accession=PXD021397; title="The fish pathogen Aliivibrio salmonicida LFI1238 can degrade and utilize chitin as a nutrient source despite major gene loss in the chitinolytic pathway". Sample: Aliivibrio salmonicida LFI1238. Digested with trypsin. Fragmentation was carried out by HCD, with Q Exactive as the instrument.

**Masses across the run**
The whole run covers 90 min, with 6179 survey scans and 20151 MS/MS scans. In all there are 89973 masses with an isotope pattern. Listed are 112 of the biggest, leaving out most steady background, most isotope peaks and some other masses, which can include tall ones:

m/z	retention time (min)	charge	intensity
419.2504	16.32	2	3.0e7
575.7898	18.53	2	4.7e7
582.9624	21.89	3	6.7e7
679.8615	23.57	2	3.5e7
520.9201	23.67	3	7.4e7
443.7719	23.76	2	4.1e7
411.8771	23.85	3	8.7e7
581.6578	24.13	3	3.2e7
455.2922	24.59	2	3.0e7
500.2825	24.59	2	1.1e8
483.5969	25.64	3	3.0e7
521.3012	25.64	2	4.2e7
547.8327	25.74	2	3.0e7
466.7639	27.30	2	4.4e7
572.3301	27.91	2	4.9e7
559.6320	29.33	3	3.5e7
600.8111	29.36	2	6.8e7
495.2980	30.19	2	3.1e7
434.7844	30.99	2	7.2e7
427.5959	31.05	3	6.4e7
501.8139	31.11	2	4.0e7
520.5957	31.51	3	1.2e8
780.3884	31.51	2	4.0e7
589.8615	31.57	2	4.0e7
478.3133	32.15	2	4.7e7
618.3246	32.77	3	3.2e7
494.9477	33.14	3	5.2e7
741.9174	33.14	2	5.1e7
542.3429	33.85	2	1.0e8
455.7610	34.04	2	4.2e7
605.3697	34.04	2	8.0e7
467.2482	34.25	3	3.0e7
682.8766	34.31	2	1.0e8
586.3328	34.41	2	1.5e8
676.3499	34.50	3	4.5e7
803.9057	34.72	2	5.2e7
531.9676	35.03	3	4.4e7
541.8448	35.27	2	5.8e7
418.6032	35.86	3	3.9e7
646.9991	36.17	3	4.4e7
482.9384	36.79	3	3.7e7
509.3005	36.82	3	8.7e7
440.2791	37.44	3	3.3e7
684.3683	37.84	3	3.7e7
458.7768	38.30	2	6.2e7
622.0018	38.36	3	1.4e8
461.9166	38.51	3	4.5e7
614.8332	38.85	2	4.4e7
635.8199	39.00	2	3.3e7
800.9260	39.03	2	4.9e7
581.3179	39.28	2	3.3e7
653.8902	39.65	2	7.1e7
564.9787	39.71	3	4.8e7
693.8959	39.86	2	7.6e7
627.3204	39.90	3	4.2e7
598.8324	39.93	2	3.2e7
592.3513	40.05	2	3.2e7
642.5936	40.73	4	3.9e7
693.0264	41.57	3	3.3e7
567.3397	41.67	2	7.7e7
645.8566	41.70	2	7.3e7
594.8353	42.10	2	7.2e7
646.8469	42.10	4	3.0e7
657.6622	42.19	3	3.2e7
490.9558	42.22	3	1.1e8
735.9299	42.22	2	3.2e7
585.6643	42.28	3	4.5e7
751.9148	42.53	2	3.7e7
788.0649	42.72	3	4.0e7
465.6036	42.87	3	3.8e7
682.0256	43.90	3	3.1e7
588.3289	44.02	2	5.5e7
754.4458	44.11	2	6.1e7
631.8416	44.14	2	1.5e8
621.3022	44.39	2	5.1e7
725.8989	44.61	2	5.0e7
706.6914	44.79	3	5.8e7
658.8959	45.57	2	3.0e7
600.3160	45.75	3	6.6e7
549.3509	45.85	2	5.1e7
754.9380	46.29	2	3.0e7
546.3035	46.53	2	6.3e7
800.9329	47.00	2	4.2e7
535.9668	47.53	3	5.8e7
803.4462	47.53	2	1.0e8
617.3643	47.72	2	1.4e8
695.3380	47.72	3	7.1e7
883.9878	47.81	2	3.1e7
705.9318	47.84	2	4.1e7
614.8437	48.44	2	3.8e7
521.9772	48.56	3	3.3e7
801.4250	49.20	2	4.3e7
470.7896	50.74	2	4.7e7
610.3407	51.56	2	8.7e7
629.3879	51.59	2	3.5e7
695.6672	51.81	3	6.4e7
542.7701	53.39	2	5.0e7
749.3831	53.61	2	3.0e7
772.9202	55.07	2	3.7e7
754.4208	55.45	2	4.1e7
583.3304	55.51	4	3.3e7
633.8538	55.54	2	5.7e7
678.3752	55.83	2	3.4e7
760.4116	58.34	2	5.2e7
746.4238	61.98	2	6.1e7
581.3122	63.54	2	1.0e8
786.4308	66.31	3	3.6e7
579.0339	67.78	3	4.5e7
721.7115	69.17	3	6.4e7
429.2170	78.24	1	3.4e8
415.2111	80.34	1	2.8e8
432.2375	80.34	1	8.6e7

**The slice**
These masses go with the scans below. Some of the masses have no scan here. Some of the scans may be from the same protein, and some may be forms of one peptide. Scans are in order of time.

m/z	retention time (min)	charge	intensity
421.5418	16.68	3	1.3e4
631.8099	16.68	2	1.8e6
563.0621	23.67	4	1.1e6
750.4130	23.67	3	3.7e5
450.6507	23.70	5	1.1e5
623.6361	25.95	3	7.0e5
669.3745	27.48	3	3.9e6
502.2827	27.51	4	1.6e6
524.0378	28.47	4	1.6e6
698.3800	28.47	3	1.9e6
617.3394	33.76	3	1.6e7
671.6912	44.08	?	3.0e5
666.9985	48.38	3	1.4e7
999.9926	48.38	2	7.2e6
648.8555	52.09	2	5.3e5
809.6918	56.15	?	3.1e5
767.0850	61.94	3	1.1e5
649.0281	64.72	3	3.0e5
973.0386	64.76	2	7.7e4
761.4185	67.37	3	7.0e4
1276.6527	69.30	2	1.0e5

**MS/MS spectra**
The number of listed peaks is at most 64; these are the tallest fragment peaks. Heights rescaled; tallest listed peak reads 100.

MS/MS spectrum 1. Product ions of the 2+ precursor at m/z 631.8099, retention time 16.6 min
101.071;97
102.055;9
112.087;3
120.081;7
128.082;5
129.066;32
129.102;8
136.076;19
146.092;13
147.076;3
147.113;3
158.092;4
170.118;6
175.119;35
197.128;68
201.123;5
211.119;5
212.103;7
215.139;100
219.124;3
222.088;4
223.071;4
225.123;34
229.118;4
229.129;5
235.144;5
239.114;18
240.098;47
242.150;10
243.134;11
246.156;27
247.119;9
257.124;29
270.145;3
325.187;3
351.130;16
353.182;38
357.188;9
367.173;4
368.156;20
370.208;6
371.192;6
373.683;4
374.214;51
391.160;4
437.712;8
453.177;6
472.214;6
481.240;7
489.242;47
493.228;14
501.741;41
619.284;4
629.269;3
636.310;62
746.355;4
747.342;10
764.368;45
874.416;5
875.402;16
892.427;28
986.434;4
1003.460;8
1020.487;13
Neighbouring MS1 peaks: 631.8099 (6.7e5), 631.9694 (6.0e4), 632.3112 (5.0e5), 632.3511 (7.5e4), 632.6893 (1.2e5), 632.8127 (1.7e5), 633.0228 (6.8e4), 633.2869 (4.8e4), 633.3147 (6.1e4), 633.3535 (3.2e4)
Ions assigned:
* 101.071 = immonium Q
* 102.055 = a1
* 112.087 = immonium R-NH3
* 120.081 = immonium F
* 158.092 = y1-NH3
* 175.119 = y1
* 215.139 = a2
* 225.123 = b2-H2O
* 229.129 = y2-NH3
* 242.150 = int(IQ)
* 243.134 = b2
* 246.156 = y2
* 257.124 = int(QQ)
* 353.182 = b3-H2O
* 357.188 = y3-NH3
* 370.208 = int(IQQ)
* 371.192 = b3
* 373.683 = y6-H2O++
* 374.214 = y3
* 391.160 = int(QFD)
* 437.712 = y7-H2O++
* 472.214 = y4-NH3
* 481.240 = b4-H2O
* 489.242 = y4
* 501.741 = y8-H2O++
* 619.284 = y5-NH3
* 636.310 = y5
* 746.355 = y6-H2O
* 747.342 = y6-NH3
* 764.368 = y6
* 874.416 = y7-H2O
* 875.402 = y7-NH3
* 892.427 = y7
* 1003.460 = y8-NH3
* 1020.487 = y8
Peptide: EIQQQFDQAR
Certainty: 0.99
From: Iron-regulated protein (VSAL_I1786, B6EN60)

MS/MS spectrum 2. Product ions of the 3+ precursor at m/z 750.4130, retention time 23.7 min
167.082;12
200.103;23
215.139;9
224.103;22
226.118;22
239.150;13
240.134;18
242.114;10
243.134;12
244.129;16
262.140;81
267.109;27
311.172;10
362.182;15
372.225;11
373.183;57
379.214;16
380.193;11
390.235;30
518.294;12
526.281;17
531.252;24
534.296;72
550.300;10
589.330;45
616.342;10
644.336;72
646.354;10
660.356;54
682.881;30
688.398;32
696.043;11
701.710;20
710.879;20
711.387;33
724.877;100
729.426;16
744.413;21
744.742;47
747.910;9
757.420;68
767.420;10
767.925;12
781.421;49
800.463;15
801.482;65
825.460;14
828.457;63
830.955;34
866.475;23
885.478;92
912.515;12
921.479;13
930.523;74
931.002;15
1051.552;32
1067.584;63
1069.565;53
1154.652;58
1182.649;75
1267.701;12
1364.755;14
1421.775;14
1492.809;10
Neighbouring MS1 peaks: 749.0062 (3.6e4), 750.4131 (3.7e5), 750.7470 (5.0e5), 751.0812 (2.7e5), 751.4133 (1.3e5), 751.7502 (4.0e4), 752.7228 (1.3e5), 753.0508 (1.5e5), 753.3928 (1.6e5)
Ions assigned:
* 200.103 = int(AQ)
* 215.139 = int(TI)
* 224.103 = int(GPS-H2O)
* 226.118 = int(AGP)
* 242.114 = int(GPS)
* 243.134 = int(EL)
* 244.129 = y2-H2O
* 262.140 = y2
* 267.109 = int(HE)
* 362.182 = int(IHE-H2O)
* 372.225 = y3-H2O
* 373.183 = b3
* 379.214 = b7++
* 380.193 = int(IHE)
* 390.235 = y3
* 518.294 = y4
* 526.281 = b11-H2O++
* 531.252 = b5
* 534.296 = y9++
* 589.330 = y5
* 616.342 = a6
* 644.336 = b6
* 660.356 = b13++
* 682.881 = y12++
* 688.398 = y6
* 711.387 = y13++
* 724.877 = b14++
* 729.426 = a7
* 744.413 = parent-H2O+++
* 744.742 = parent-NH3+++
* 757.420 = b7
* 781.421 = b15++
* 800.463 = a8
* 801.482 = y7
* 828.457 = b8
* 830.955 = b16++
* 866.475 = b17++
* 885.478 = b9
* 912.515 = y8-H2O
* 930.523 = y8
* 1051.552 = b11-H2O
* 1067.584 = y9
* 1069.565 = b11
* 1154.652 = a12
* 1182.649 = b12
* 1267.701 = y11
* 1364.755 = y12
* 1421.775 = y13
* 1492.809 = y14
Peptide: RTDGTILAGPSIHELVAQKDK
Certainty: 0.99
From: Iron-regulated protein (VSAL_I1786, B6EN60)

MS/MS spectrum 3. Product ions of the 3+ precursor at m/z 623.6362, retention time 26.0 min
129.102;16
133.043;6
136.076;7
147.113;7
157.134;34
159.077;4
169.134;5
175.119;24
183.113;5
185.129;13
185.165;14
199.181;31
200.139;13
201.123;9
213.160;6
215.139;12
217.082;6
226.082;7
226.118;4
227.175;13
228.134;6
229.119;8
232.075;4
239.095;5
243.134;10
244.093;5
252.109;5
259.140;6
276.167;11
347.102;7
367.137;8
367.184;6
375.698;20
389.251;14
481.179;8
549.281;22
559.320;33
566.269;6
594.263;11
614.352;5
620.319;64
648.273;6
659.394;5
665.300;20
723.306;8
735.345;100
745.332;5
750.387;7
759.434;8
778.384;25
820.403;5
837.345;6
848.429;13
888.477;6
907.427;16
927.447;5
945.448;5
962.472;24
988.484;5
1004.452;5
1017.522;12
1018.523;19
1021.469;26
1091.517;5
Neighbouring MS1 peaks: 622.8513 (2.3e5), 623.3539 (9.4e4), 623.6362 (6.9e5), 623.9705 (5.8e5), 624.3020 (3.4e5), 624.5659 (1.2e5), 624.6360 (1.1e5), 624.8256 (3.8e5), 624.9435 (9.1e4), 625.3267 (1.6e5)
Ions assigned:
* 133.043 = immonium C(cam)
* 157.134 = a2
* 175.119 = y1
* 185.129 = b2
* 200.139 = int(NI-CO)
* 201.123 = int(ID-CO)
* 215.139 = int(IT)
* 226.082 = int(EN-H2O)
* 228.134 = int(NI)
* 229.119 = int(ID)
* 232.075 = int(AC[Carbamidomethyl])
* 243.134 = int(IE)
* 244.093 = int(EN)
* 252.109 = int(GGH)
* 259.140 = y2-NH3
* 276.167 = y2
* 347.102 = int(DAC[Carbamidomethyl])
* 367.137 = int(HDN)
* 389.251 = y3
* 549.281 = y4
* 620.319 = y5
* 648.273 = b7-NH3
* 665.300 = b7
* 735.345 = y6
* 750.387 = a8
* 778.384 = b8
* 848.429 = y7
* 907.427 = b9
* 945.448 = y8-NH3
* 962.472 = y8
* 1004.452 = b10-NH3
* 1021.469 = b10
* 1091.517 = y9
Peptide: ALGGHDNIENIDAC[Carbamidomethyl]ITR
Certainty: 0.99
From: PTS permease for N-acetylglucosamine and glucose (nagE, B6EHL6)

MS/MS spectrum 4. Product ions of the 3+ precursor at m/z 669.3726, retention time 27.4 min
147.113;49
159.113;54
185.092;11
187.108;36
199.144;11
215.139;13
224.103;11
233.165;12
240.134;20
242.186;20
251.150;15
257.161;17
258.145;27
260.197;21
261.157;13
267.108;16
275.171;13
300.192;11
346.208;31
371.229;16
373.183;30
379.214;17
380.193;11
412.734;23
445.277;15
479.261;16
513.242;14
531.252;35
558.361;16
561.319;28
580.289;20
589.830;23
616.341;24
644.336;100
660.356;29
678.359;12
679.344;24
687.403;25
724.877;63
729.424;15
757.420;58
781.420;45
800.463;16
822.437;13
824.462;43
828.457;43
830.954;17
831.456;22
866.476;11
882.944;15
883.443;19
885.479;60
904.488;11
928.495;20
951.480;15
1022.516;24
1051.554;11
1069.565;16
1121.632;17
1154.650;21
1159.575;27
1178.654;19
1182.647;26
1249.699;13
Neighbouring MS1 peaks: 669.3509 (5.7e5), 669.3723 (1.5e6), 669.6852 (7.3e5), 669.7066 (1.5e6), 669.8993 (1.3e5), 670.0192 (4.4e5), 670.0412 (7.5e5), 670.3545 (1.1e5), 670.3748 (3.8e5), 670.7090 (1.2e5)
Against scan 2, the neutral mass is about 243.12 Da lighter. The peaks in common include that scan's b9, b11, b12, b13++, b14++, b15++, b16++ and b17++. Moved by the same mass: scan 2's y3 to 147.113 (y1 here), y4 to 275.171 (y2 here), y5 to 346.208 (y3 here), y6 to 445.277 (y4 here), y7 to 558.361 (y5 here).
Ions assigned:
* 147.113 = y1
* 185.092 = int(PS)
* 215.139 = int(TI)
* 251.150 = int(IH)
* 257.161 = y2-H2O
* 258.145 = y2-NH3
* 267.108 = int(HE)
* 275.171 = y2
* 346.208 = y3
* 373.183 = b3
* 379.214 = b7++
* 380.193 = int(IHE)
* 412.734 = y7++
* 445.277 = y4
* 479.261 = int(HELV)
* 513.242 = b5-H2O
* 531.252 = b5
* 558.361 = y5
* 561.319 = y10++
* 589.830 = y11++
* 616.341 = y12-H2O++
* 644.336 = b6
* 660.356 = b13++
* 687.403 = y6
* 724.877 = b14++
* 729.424 = y14-H2O++
* 757.420 = b7
* 781.420 = b15++
* 800.463 = a8
* 822.437 = b16-NH3++
* 824.462 = y7
* 828.457 = b8
* 830.954 = b16++
* 831.456 = b16++ isotope
* 866.476 = b17++
* 885.479 = b9
* 1051.554 = b11-H2O
* 1069.565 = b11
* 1121.632 = y10
* 1154.650 = a12
* 1178.654 = y11
* 1182.647 = b12
* 1249.699 = y12
Peptide: RTDGTILAGPSIHELVAQK
Certainty: 0.99
From: Iron-regulated protein (VSAL_I1786, B6EN60)

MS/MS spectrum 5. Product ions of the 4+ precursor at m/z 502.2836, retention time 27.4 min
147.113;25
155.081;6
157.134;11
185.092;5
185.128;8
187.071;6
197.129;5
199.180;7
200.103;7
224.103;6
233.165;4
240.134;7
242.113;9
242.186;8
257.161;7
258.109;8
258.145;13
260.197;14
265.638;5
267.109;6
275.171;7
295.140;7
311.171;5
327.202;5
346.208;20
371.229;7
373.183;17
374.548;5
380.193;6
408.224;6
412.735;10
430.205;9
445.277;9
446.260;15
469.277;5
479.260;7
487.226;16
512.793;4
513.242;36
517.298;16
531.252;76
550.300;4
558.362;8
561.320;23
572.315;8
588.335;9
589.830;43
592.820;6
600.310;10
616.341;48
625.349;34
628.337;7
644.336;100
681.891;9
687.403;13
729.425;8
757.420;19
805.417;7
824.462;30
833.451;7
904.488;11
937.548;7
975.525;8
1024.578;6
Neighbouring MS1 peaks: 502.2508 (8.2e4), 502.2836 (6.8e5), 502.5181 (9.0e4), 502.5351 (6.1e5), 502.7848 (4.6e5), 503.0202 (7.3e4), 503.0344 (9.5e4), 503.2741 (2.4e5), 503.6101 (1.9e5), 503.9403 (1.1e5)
Same neutral mass as scan 4, in a different charge state and at about the same time. Recurring here: that scan's y3, y4, y5, y6, y7, y7++, y10++ and y11++.
Ions assigned:
* 147.113 = y1
* 155.081 = int(GP)
* 157.134 = int(LA-CO)
* 185.092 = int(PS)
* 185.128 = int(LA)
* 200.103 = int(AQ)
* 224.103 = int(GPS-H2O)
* 242.113 = int(GPS)
* 257.161 = y2-H2O
* 258.145 = y2-NH3
* 267.109 = int(HE)
* 275.171 = y2
* 346.208 = y3
* 373.183 = b3
* 374.548 = y10+++
* 380.193 = int(IHE)
* 412.735 = y7++
* 430.205 = b4
* 445.277 = y4
* 469.277 = y8++
* 479.260 = int(HELV)
* 512.793 = y9++
* 513.242 = b5-H2O
* 531.252 = b5
* 558.362 = y5
* 561.320 = y10++
* 589.830 = y11++
* 616.341 = y12-H2O++
* 625.349 = y12++
* 644.336 = b6
* 681.891 = y13++
* 687.403 = y6
* 729.425 = y14-H2O++
* 757.420 = b7
* 824.462 = y7
* 937.548 = y8
* 1024.578 = y9
Peptide: RTDGTILAGPSIHELVAQK
Certainty: 0.99
From: Iron-regulated protein (VSAL_I1786, B6EN60)

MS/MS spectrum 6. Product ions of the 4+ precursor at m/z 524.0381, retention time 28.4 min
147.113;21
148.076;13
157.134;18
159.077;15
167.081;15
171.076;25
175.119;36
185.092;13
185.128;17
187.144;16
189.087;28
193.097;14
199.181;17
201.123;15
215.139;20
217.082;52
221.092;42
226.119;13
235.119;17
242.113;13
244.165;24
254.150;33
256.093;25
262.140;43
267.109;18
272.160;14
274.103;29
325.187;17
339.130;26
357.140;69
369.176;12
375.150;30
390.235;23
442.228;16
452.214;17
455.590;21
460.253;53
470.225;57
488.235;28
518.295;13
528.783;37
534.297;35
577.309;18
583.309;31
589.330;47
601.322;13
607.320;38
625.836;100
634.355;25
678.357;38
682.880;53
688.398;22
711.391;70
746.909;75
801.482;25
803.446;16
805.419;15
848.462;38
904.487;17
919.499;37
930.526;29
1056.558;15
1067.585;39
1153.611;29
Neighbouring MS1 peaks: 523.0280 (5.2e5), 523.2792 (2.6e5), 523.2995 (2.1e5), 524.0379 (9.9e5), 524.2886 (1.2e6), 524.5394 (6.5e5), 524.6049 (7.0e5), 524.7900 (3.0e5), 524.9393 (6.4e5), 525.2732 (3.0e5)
Relative to scan 2, the neutral mass is about 156.09 Da lighter. Recurring here: scan 2's y5, y6, y7, y8, y9, y9++, y12++ and y13++. Shifted by that mass: that scan's b5 to 375.150 (b4 here), b6 to 488.235 (b5 here), b7 to 601.322 (b6 here).
Ions assigned:
* 147.113 = y1
* 157.134 = int(LA-CO)
* 159.077 = int(GT)
* 167.081 = int(PS-H2O)
* 185.092 = int(PS)
* 185.128 = int(LA)
* 187.144 = int(TI-CO)
* 189.087 = a2
* 201.123 = int(SI)
* 215.139 = int(TI)
* 217.082 = b2
* 226.119 = int(AGP)
* 242.113 = int(GPS)
* 254.150 = int(GTI-H2O)
* 256.093 = b3-H2O
* 262.140 = y2
* 267.109 = int(HE)
* 272.160 = int(GTI)
* 274.103 = b3
* 357.140 = b4-H2O
* 375.150 = b4
* 390.235 = y3
* 455.590 = y12+++
* 470.225 = b5-H2O
* 488.235 = b5
* 518.295 = y4
* 534.297 = y9++
* 583.309 = b6-H2O
* 589.330 = y5
* 601.322 = b6
* 625.836 = y11-NH3++
* 634.355 = y11++
* 682.880 = y12++
* 688.398 = y6
* 711.391 = y13++
* 746.909 = y14++
* 801.482 = y7
* 803.446 = y15++
* 930.526 = y8
* 1067.585 = y9
Peptide: TDGTILAGPSIHELVAQKDK
Certainty: 0.99
From: Iron-regulated protein (VSAL_I1786, B6EN60)
Probably mixed in: YGTPPHAGLAFGLDR (3+), giving y1 175.119, b2 221.092, y4 460.253, y5 607.320, y6 678.357, y8 848.462, y9 919.499, y10 1056.558, y11 1153.611

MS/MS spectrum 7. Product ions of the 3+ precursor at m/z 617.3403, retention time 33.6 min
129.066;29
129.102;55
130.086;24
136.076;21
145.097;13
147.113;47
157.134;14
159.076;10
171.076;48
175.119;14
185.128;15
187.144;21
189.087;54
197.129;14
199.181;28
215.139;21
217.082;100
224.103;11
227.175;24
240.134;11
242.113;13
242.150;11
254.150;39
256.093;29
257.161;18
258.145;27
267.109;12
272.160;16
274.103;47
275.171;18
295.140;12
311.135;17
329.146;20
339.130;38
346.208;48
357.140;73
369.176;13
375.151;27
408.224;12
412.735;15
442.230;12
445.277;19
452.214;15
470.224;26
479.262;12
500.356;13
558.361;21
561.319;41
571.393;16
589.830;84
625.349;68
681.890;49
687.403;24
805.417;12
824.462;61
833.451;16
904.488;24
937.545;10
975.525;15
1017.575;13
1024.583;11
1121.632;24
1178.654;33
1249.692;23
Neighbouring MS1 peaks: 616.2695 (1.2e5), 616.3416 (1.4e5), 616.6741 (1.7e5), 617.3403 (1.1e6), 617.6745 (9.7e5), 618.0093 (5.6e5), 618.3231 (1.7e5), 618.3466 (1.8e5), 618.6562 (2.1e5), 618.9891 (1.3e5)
Against scan 4, this peptide measures about 156.10 Da lighter. Recurring here: that scan's y6, y7, y7++, y10, y10++, y11, y11++ and y12. Shifted by that mass: scan 4's b3 to 217.082 (b2 here), b5 to 375.151 (b4 here).
Ions assigned:
* 129.066 = int(AG)
* 129.102 = y1-H2O
* 130.086 = y1-NH3
* 147.113 = y1
* 157.134 = int(LA-CO)
* 159.076 = int(GT)
* 185.128 = int(LA)
* 187.144 = int(TI-CO)
* 189.087 = a2
* 197.129 = int(TI-H2O)
* 199.181 = int(IL-CO)
* 215.139 = int(TI)
* 217.082 = b2
* 224.103 = int(GPS-H2O)
* 227.175 = int(IL)
* 242.113 = int(GPS)
* 242.150 = int(LAG)
* 254.150 = int(GTI-H2O)
* 256.093 = b3-H2O
* 257.161 = y2-H2O
* 258.145 = y2-NH3
* 267.109 = int(HE)
* 272.160 = int(GTI)
* 274.103 = b3
* 275.171 = y2
* 346.208 = y3
* 357.140 = b4-H2O
* 375.151 = b4
* 412.735 = y7++
* 445.277 = y4
* 470.224 = b5-H2O
* 479.262 = int(HELV)
* 558.361 = y5
* 561.319 = y10++
* 589.830 = y11++
* 625.349 = y12++
* 681.890 = y13++
* 687.403 = y6
* 824.462 = y7
* 937.545 = y8
* 1024.583 = y9
* 1121.632 = y10
* 1178.654 = y11
* 1249.692 = y12
Peptide: TDGTILAGPSIHELVAQK
Certainty: 0.99
From: Iron-regulated protein (VSAL_I1786, B6EN60)

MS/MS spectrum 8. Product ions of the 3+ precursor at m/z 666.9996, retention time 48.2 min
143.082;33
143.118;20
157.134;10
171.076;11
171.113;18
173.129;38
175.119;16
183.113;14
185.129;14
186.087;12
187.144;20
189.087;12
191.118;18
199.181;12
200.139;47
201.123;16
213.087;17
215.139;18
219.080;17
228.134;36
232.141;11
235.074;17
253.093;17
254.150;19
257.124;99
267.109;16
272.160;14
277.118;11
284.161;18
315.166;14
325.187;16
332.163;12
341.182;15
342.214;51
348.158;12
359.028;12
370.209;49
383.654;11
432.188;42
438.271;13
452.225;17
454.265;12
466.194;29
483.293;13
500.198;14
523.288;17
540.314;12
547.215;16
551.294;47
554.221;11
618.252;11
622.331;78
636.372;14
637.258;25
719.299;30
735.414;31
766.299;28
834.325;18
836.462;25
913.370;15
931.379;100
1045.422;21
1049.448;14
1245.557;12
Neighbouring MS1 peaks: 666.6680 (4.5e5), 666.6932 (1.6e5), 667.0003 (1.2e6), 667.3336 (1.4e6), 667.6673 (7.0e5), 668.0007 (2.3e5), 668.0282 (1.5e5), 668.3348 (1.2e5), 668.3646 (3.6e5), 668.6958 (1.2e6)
Ions assigned:
* 143.082 = b2
* 254.150 = int(GIT-H2O)
* 257.124 = b3
* 272.160 = int(GIT)
* 277.118 = y2-H2O
* 315.166 = int(SLN)
* 325.187 = int(LNP)
* 342.214 = a4
* 370.209 = b4
* 432.188 = y3
* 466.194 = y8++
* 483.293 = b5
* 500.198 = int(PDTAD)
* 523.288 = b6-NH3
* 540.314 = b6
* 547.215 = y4
* 618.252 = y5
* 636.372 = b7-NH3
* 637.258 = int(PDTADH)
* 719.299 = y6
* 834.325 = y7
* 913.370 = y8-H2O
* 931.379 = y8
* 1045.422 = y9
Peptide: AANIIGITSLNPDTADHEF
Certainty: 0.99
From: Iron-regulated protein (VSAL_I1786, B6EN60)

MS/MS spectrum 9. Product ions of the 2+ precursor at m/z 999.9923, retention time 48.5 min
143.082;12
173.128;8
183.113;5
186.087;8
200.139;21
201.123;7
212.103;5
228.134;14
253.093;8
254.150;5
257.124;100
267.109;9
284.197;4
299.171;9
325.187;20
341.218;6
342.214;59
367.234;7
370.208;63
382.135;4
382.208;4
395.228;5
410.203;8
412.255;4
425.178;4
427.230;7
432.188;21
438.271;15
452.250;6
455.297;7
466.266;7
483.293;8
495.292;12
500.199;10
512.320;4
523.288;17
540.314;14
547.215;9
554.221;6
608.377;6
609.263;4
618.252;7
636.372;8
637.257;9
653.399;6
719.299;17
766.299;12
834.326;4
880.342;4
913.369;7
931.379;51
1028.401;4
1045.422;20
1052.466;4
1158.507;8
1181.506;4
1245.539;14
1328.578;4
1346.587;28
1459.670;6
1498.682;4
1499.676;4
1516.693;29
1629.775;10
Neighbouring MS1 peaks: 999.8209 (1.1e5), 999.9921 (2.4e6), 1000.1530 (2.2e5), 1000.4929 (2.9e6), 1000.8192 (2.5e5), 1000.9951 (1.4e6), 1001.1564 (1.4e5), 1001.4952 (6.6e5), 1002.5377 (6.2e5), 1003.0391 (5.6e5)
Same neutral mass as scan 8, in a different charge state and at about the same time. The peaks in common include that scan's b6, y3, y4, y5, y6, y7, y8 and y9.
Ions assigned:
* 143.082 = b2
* 173.128 = int(SL-CO)
* 183.113 = int(SL-H2O)
* 186.087 = int(AN)
* 200.139 = int(NI-CO)
* 201.123 = int(SL)
* 212.103 = int(NP)
* 228.134 = int(NI)
* 253.093 = int(DH)
* 257.124 = b3
* 267.109 = int(HE)
* 284.197 = int(IIG)
* 299.171 = int(ANI)
* 325.187 = int(LNP)
* 341.218 = int(NII)
* 342.214 = a4
* 370.208 = b4
* 382.135 = int(DHE)
* 412.255 = int(ANII)
* 425.178 = int(TADH)
* 432.188 = y3
* 455.297 = a5
* 466.266 = b5-NH3
* 483.293 = b5
* 500.199 = int(PDTAD)
* 512.320 = a6
* 523.288 = b6-NH3
* 540.314 = b6
* 547.215 = y4
* 618.252 = y5
* 636.372 = b7-NH3
* 637.257 = int(PDTADH)
* 653.399 = b7
* 719.299 = y6
* 834.326 = y7
* 913.369 = y8-H2O
* 931.379 = y8
* 1028.401 = y9-NH3
* 1045.422 = y9
* 1158.507 = y10
* 1245.539 = y11
* 1328.578 = y12-H2O
* 1346.587 = y12
* 1459.670 = y13
* 1498.682 = y14-H2O
* 1499.676 = y14-NH3
* 1516.693 = y14
* 1629.775 = y15
Peptide: AANIIGITSLNPDTADHEF
Certainty: 0.99
From: Iron-regulated protein (VSAL_I1786, B6EN60)

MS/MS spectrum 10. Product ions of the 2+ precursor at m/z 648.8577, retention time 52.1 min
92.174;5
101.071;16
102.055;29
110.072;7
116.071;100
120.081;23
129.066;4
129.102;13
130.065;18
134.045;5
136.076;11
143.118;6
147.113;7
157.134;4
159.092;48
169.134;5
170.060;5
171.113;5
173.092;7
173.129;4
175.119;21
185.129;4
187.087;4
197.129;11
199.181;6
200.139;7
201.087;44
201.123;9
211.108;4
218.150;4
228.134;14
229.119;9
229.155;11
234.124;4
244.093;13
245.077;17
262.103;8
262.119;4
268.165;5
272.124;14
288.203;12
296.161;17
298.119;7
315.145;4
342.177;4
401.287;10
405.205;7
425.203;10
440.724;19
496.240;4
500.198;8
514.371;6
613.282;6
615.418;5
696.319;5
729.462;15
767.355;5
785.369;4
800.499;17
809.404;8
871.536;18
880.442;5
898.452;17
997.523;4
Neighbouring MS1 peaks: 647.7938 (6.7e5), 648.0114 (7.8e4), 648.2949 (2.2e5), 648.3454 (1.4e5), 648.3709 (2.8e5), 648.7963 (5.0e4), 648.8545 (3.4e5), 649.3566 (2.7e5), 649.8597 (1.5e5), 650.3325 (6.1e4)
Ions assigned:
* 102.055 = immonium E
* 116.071 = y1
* 229.155 = y2
* 500.198 = int(PASED)
* 613.282 = b6
* 809.404 = b8-H2O
* 880.442 = b9-H2O
* 898.452 = b9
* 997.523 = b10
Peptide: IPASEDLTAVALP
Certainty: 0.90
From: PTS permease for N-acetylglucosamine and glucose (nagE, B6EHL6)

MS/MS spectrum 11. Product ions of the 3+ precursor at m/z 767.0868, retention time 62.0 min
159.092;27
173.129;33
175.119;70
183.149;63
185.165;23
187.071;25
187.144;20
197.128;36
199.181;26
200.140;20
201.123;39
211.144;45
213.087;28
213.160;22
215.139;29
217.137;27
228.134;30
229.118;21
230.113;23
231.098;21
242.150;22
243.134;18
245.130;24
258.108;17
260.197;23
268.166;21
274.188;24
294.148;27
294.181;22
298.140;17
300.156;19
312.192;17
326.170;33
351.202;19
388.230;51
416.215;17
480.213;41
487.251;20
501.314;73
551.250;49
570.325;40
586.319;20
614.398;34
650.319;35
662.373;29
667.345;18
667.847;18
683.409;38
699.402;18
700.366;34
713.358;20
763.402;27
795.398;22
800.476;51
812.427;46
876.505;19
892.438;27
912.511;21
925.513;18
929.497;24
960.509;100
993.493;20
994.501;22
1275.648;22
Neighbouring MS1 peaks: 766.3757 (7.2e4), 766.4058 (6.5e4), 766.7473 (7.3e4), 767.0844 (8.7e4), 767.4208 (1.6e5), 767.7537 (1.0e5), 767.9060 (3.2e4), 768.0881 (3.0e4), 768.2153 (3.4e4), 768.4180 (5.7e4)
Ions assigned:
* 294.148 = y2
* 416.215 = y4-CH4SO
* 480.213 = y4
* 487.251 = y5-CH4SO
* 551.250 = y5
* 586.319 = y6-CH4SO
* 650.319 = y6
* 699.402 = y7-CH4SO
* 713.358 = b7
* 763.402 = y7
* 795.398 = b8-NH3
* 812.427 = b8
* 892.438 = y8
* 925.513 = b9
* 929.497 = y9-CH4SO
* 993.493 = y9
* 994.501 = y9 isotope
Peptide: LGSNNVQVILGPLTEIVAGEM[Oxidation]K via the M+1 peak
Certainty: 0.90
From: PTS permease for N-acetylglucosamine and glucose (nagE, B6EHL6)

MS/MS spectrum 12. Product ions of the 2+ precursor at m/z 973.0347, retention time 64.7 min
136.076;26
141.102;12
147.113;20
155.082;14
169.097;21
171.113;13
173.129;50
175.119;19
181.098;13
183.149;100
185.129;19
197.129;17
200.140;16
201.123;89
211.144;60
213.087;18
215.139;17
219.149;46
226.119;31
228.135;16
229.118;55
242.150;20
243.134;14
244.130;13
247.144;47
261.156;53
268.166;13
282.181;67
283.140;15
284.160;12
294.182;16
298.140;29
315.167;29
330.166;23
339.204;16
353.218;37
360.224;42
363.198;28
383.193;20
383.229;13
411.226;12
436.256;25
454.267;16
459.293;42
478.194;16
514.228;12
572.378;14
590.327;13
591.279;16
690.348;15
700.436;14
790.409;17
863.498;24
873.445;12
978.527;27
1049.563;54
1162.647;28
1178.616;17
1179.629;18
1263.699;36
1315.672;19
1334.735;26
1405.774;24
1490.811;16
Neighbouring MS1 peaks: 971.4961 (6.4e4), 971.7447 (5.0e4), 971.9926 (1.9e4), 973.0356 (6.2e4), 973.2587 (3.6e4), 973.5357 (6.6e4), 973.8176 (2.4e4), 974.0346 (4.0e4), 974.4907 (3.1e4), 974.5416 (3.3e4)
Ions assigned:
* 136.076 = immonium Y
* 147.113 = y1
* 201.123 = a2
* 229.118 = b2
* 242.150 = int(GAI)
* 244.130 = y2-NH3
* 261.156 = y2
* 282.181 = int(PIA)
* 330.166 = b3
* 353.218 = int(PIAA)
* 360.224 = y3
* 383.229 = int(TPIA)
* 454.267 = int(PIAAT)
* 459.293 = y4
* 572.378 = y5
* 700.436 = y7
* 863.498 = y8
* 978.527 = y9
* 1049.563 = y10
* 1162.647 = y11
* 1263.699 = y12
* 1334.735 = y13
* 1405.774 = y14
Peptide: DLTPIAATIADYGAIVVNK
Certainty: 0.99
From: Exported protein (VSAL_I2192, B6EIK7)

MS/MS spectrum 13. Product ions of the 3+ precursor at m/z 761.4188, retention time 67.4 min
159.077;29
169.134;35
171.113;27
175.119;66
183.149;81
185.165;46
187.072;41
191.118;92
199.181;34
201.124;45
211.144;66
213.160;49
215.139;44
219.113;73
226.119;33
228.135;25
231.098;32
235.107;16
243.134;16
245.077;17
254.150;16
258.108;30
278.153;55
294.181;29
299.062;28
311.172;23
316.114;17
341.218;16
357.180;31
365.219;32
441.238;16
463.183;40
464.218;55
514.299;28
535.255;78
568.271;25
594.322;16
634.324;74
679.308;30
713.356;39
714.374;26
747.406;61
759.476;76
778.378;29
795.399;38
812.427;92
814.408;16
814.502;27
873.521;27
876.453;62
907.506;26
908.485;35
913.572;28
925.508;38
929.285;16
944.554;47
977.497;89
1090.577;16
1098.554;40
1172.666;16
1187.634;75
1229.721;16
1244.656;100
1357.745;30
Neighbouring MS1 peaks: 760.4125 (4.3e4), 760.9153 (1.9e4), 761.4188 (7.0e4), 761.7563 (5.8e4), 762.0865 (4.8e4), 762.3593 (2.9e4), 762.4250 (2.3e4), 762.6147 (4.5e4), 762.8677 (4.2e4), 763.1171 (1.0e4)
Ions assigned:
* 159.077 = int(GE-CO)
* 171.113 = b2
* 183.149 = int(PL-CO)
* 185.165 = int(VI-CO)
* 187.072 = int(GE)
* 211.144 = int(PL)
* 213.160 = int(VI)
* 215.139 = int(LT)
* 228.135 = int(VQ)
* 231.098 = int(TE)
* 243.134 = int(EI)
* 258.108 = int(AGE)
* 278.153 = y2
* 341.218 = int(QVI)
* 441.238 = int(PLTE)
* 464.218 = y4
* 535.255 = y5
* 568.271 = b6-NH3
* 594.322 = y11++
* 634.324 = y6
* 713.356 = b7
* 747.406 = y7
* 795.399 = b8-NH3
* 812.427 = b8
* 876.453 = y8
* 907.506 = b9-H2O
* 908.485 = b9-NH3
* 925.508 = b9
* 977.497 = y9
* 1090.577 = y10
* 1187.634 = y11
* 1244.656 = y12
* 1357.745 = y13
Peptide: LGSNNVQVILGPLTEIVAGEMK
Certainty: 0.99
From: PTS permease for N-acetylglucosamine and glucose (nagE, B6EHL6)

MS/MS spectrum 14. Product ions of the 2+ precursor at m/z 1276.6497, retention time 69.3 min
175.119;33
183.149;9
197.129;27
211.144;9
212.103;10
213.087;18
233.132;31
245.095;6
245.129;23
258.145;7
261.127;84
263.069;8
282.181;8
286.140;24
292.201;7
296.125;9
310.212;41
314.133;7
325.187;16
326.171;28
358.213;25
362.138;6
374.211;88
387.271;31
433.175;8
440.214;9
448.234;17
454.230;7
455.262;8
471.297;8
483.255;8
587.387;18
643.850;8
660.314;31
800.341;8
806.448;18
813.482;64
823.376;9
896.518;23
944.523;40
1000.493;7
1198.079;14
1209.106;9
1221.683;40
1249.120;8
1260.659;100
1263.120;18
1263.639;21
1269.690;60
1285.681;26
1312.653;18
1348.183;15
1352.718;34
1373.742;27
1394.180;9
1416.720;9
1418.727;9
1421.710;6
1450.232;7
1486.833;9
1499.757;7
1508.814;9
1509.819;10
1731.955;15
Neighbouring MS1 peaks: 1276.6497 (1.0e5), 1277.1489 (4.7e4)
Ions assigned: nothing assigned
Peptide: none found

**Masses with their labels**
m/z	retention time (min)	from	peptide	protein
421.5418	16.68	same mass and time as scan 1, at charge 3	EIQQQFDQAR	Iron-regulated protein (B6EN60)
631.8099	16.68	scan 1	EIQQQFDQAR	Iron-regulated protein (B6EN60)
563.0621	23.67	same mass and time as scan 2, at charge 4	RTDGTILAGPSIHELVAQKDK	Iron-regulated protein (B6EN60)
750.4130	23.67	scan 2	RTDGTILAGPSIHELVAQKDK	Iron-regulated protein (B6EN60)
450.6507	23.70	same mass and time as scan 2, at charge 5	RTDGTILAGPSIHELVAQKDK	Iron-regulated protein (B6EN60)
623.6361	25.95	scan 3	ALGGHDNIENIDAC[Carbamidomethyl]ITR	nagE
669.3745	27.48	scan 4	RTDGTILAGPSIHELVAQK	Iron-regulated protein (B6EN60)
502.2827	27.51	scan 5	RTDGTILAGPSIHELVAQK	Iron-regulated protein (B6EN60)
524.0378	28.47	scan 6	TDGTILAGPSIHELVAQKDK	Iron-regulated protein (B6EN60)
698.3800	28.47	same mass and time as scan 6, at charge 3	TDGTILAGPSIHELVAQKDK	Iron-regulated protein (B6EN60)
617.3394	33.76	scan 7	TDGTILAGPSIHELVAQK	Iron-regulated protein (B6EN60)
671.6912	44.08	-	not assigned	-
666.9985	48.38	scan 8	AANIIGITSLNPDTADHEF	Iron-regulated protein (B6EN60)
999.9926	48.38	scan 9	AANIIGITSLNPDTADHEF	Iron-regulated protein (B6EN60)
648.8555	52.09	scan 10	IPASEDLTAVALP	nagE
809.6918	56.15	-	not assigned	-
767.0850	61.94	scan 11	LGSNNVQVILGPLTEIVAGEM[Oxidation]K via the M+1 peak	nagE
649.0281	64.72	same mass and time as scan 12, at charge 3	DLTPIAATIADYGAIVVNK	Exported protein (B6EIK7)
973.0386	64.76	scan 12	DLTPIAATIADYGAIVVNK	Exported protein (B6EIK7)
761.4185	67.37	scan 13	LGSNNVQVILGPLTEIVAGEMK	nagE
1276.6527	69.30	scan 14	not assigned	-

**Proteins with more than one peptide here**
- Scans 1, 2, 4, 5, 6, 7, 8 and 9: 6 peptides of Iron-regulated protein (VSAL_I1786, B6EN60). These scans cover residues 316-336, 341-350 and 399-417 of its 417 residues.
- Scans 3, 10, 11 and 13: 3 peptides of PTS permease for N-acetylglucosamine and glucose (nagE, B6EHL6). These scans cover residues 418-434, 461-482 and 484-496 of its 496 residues.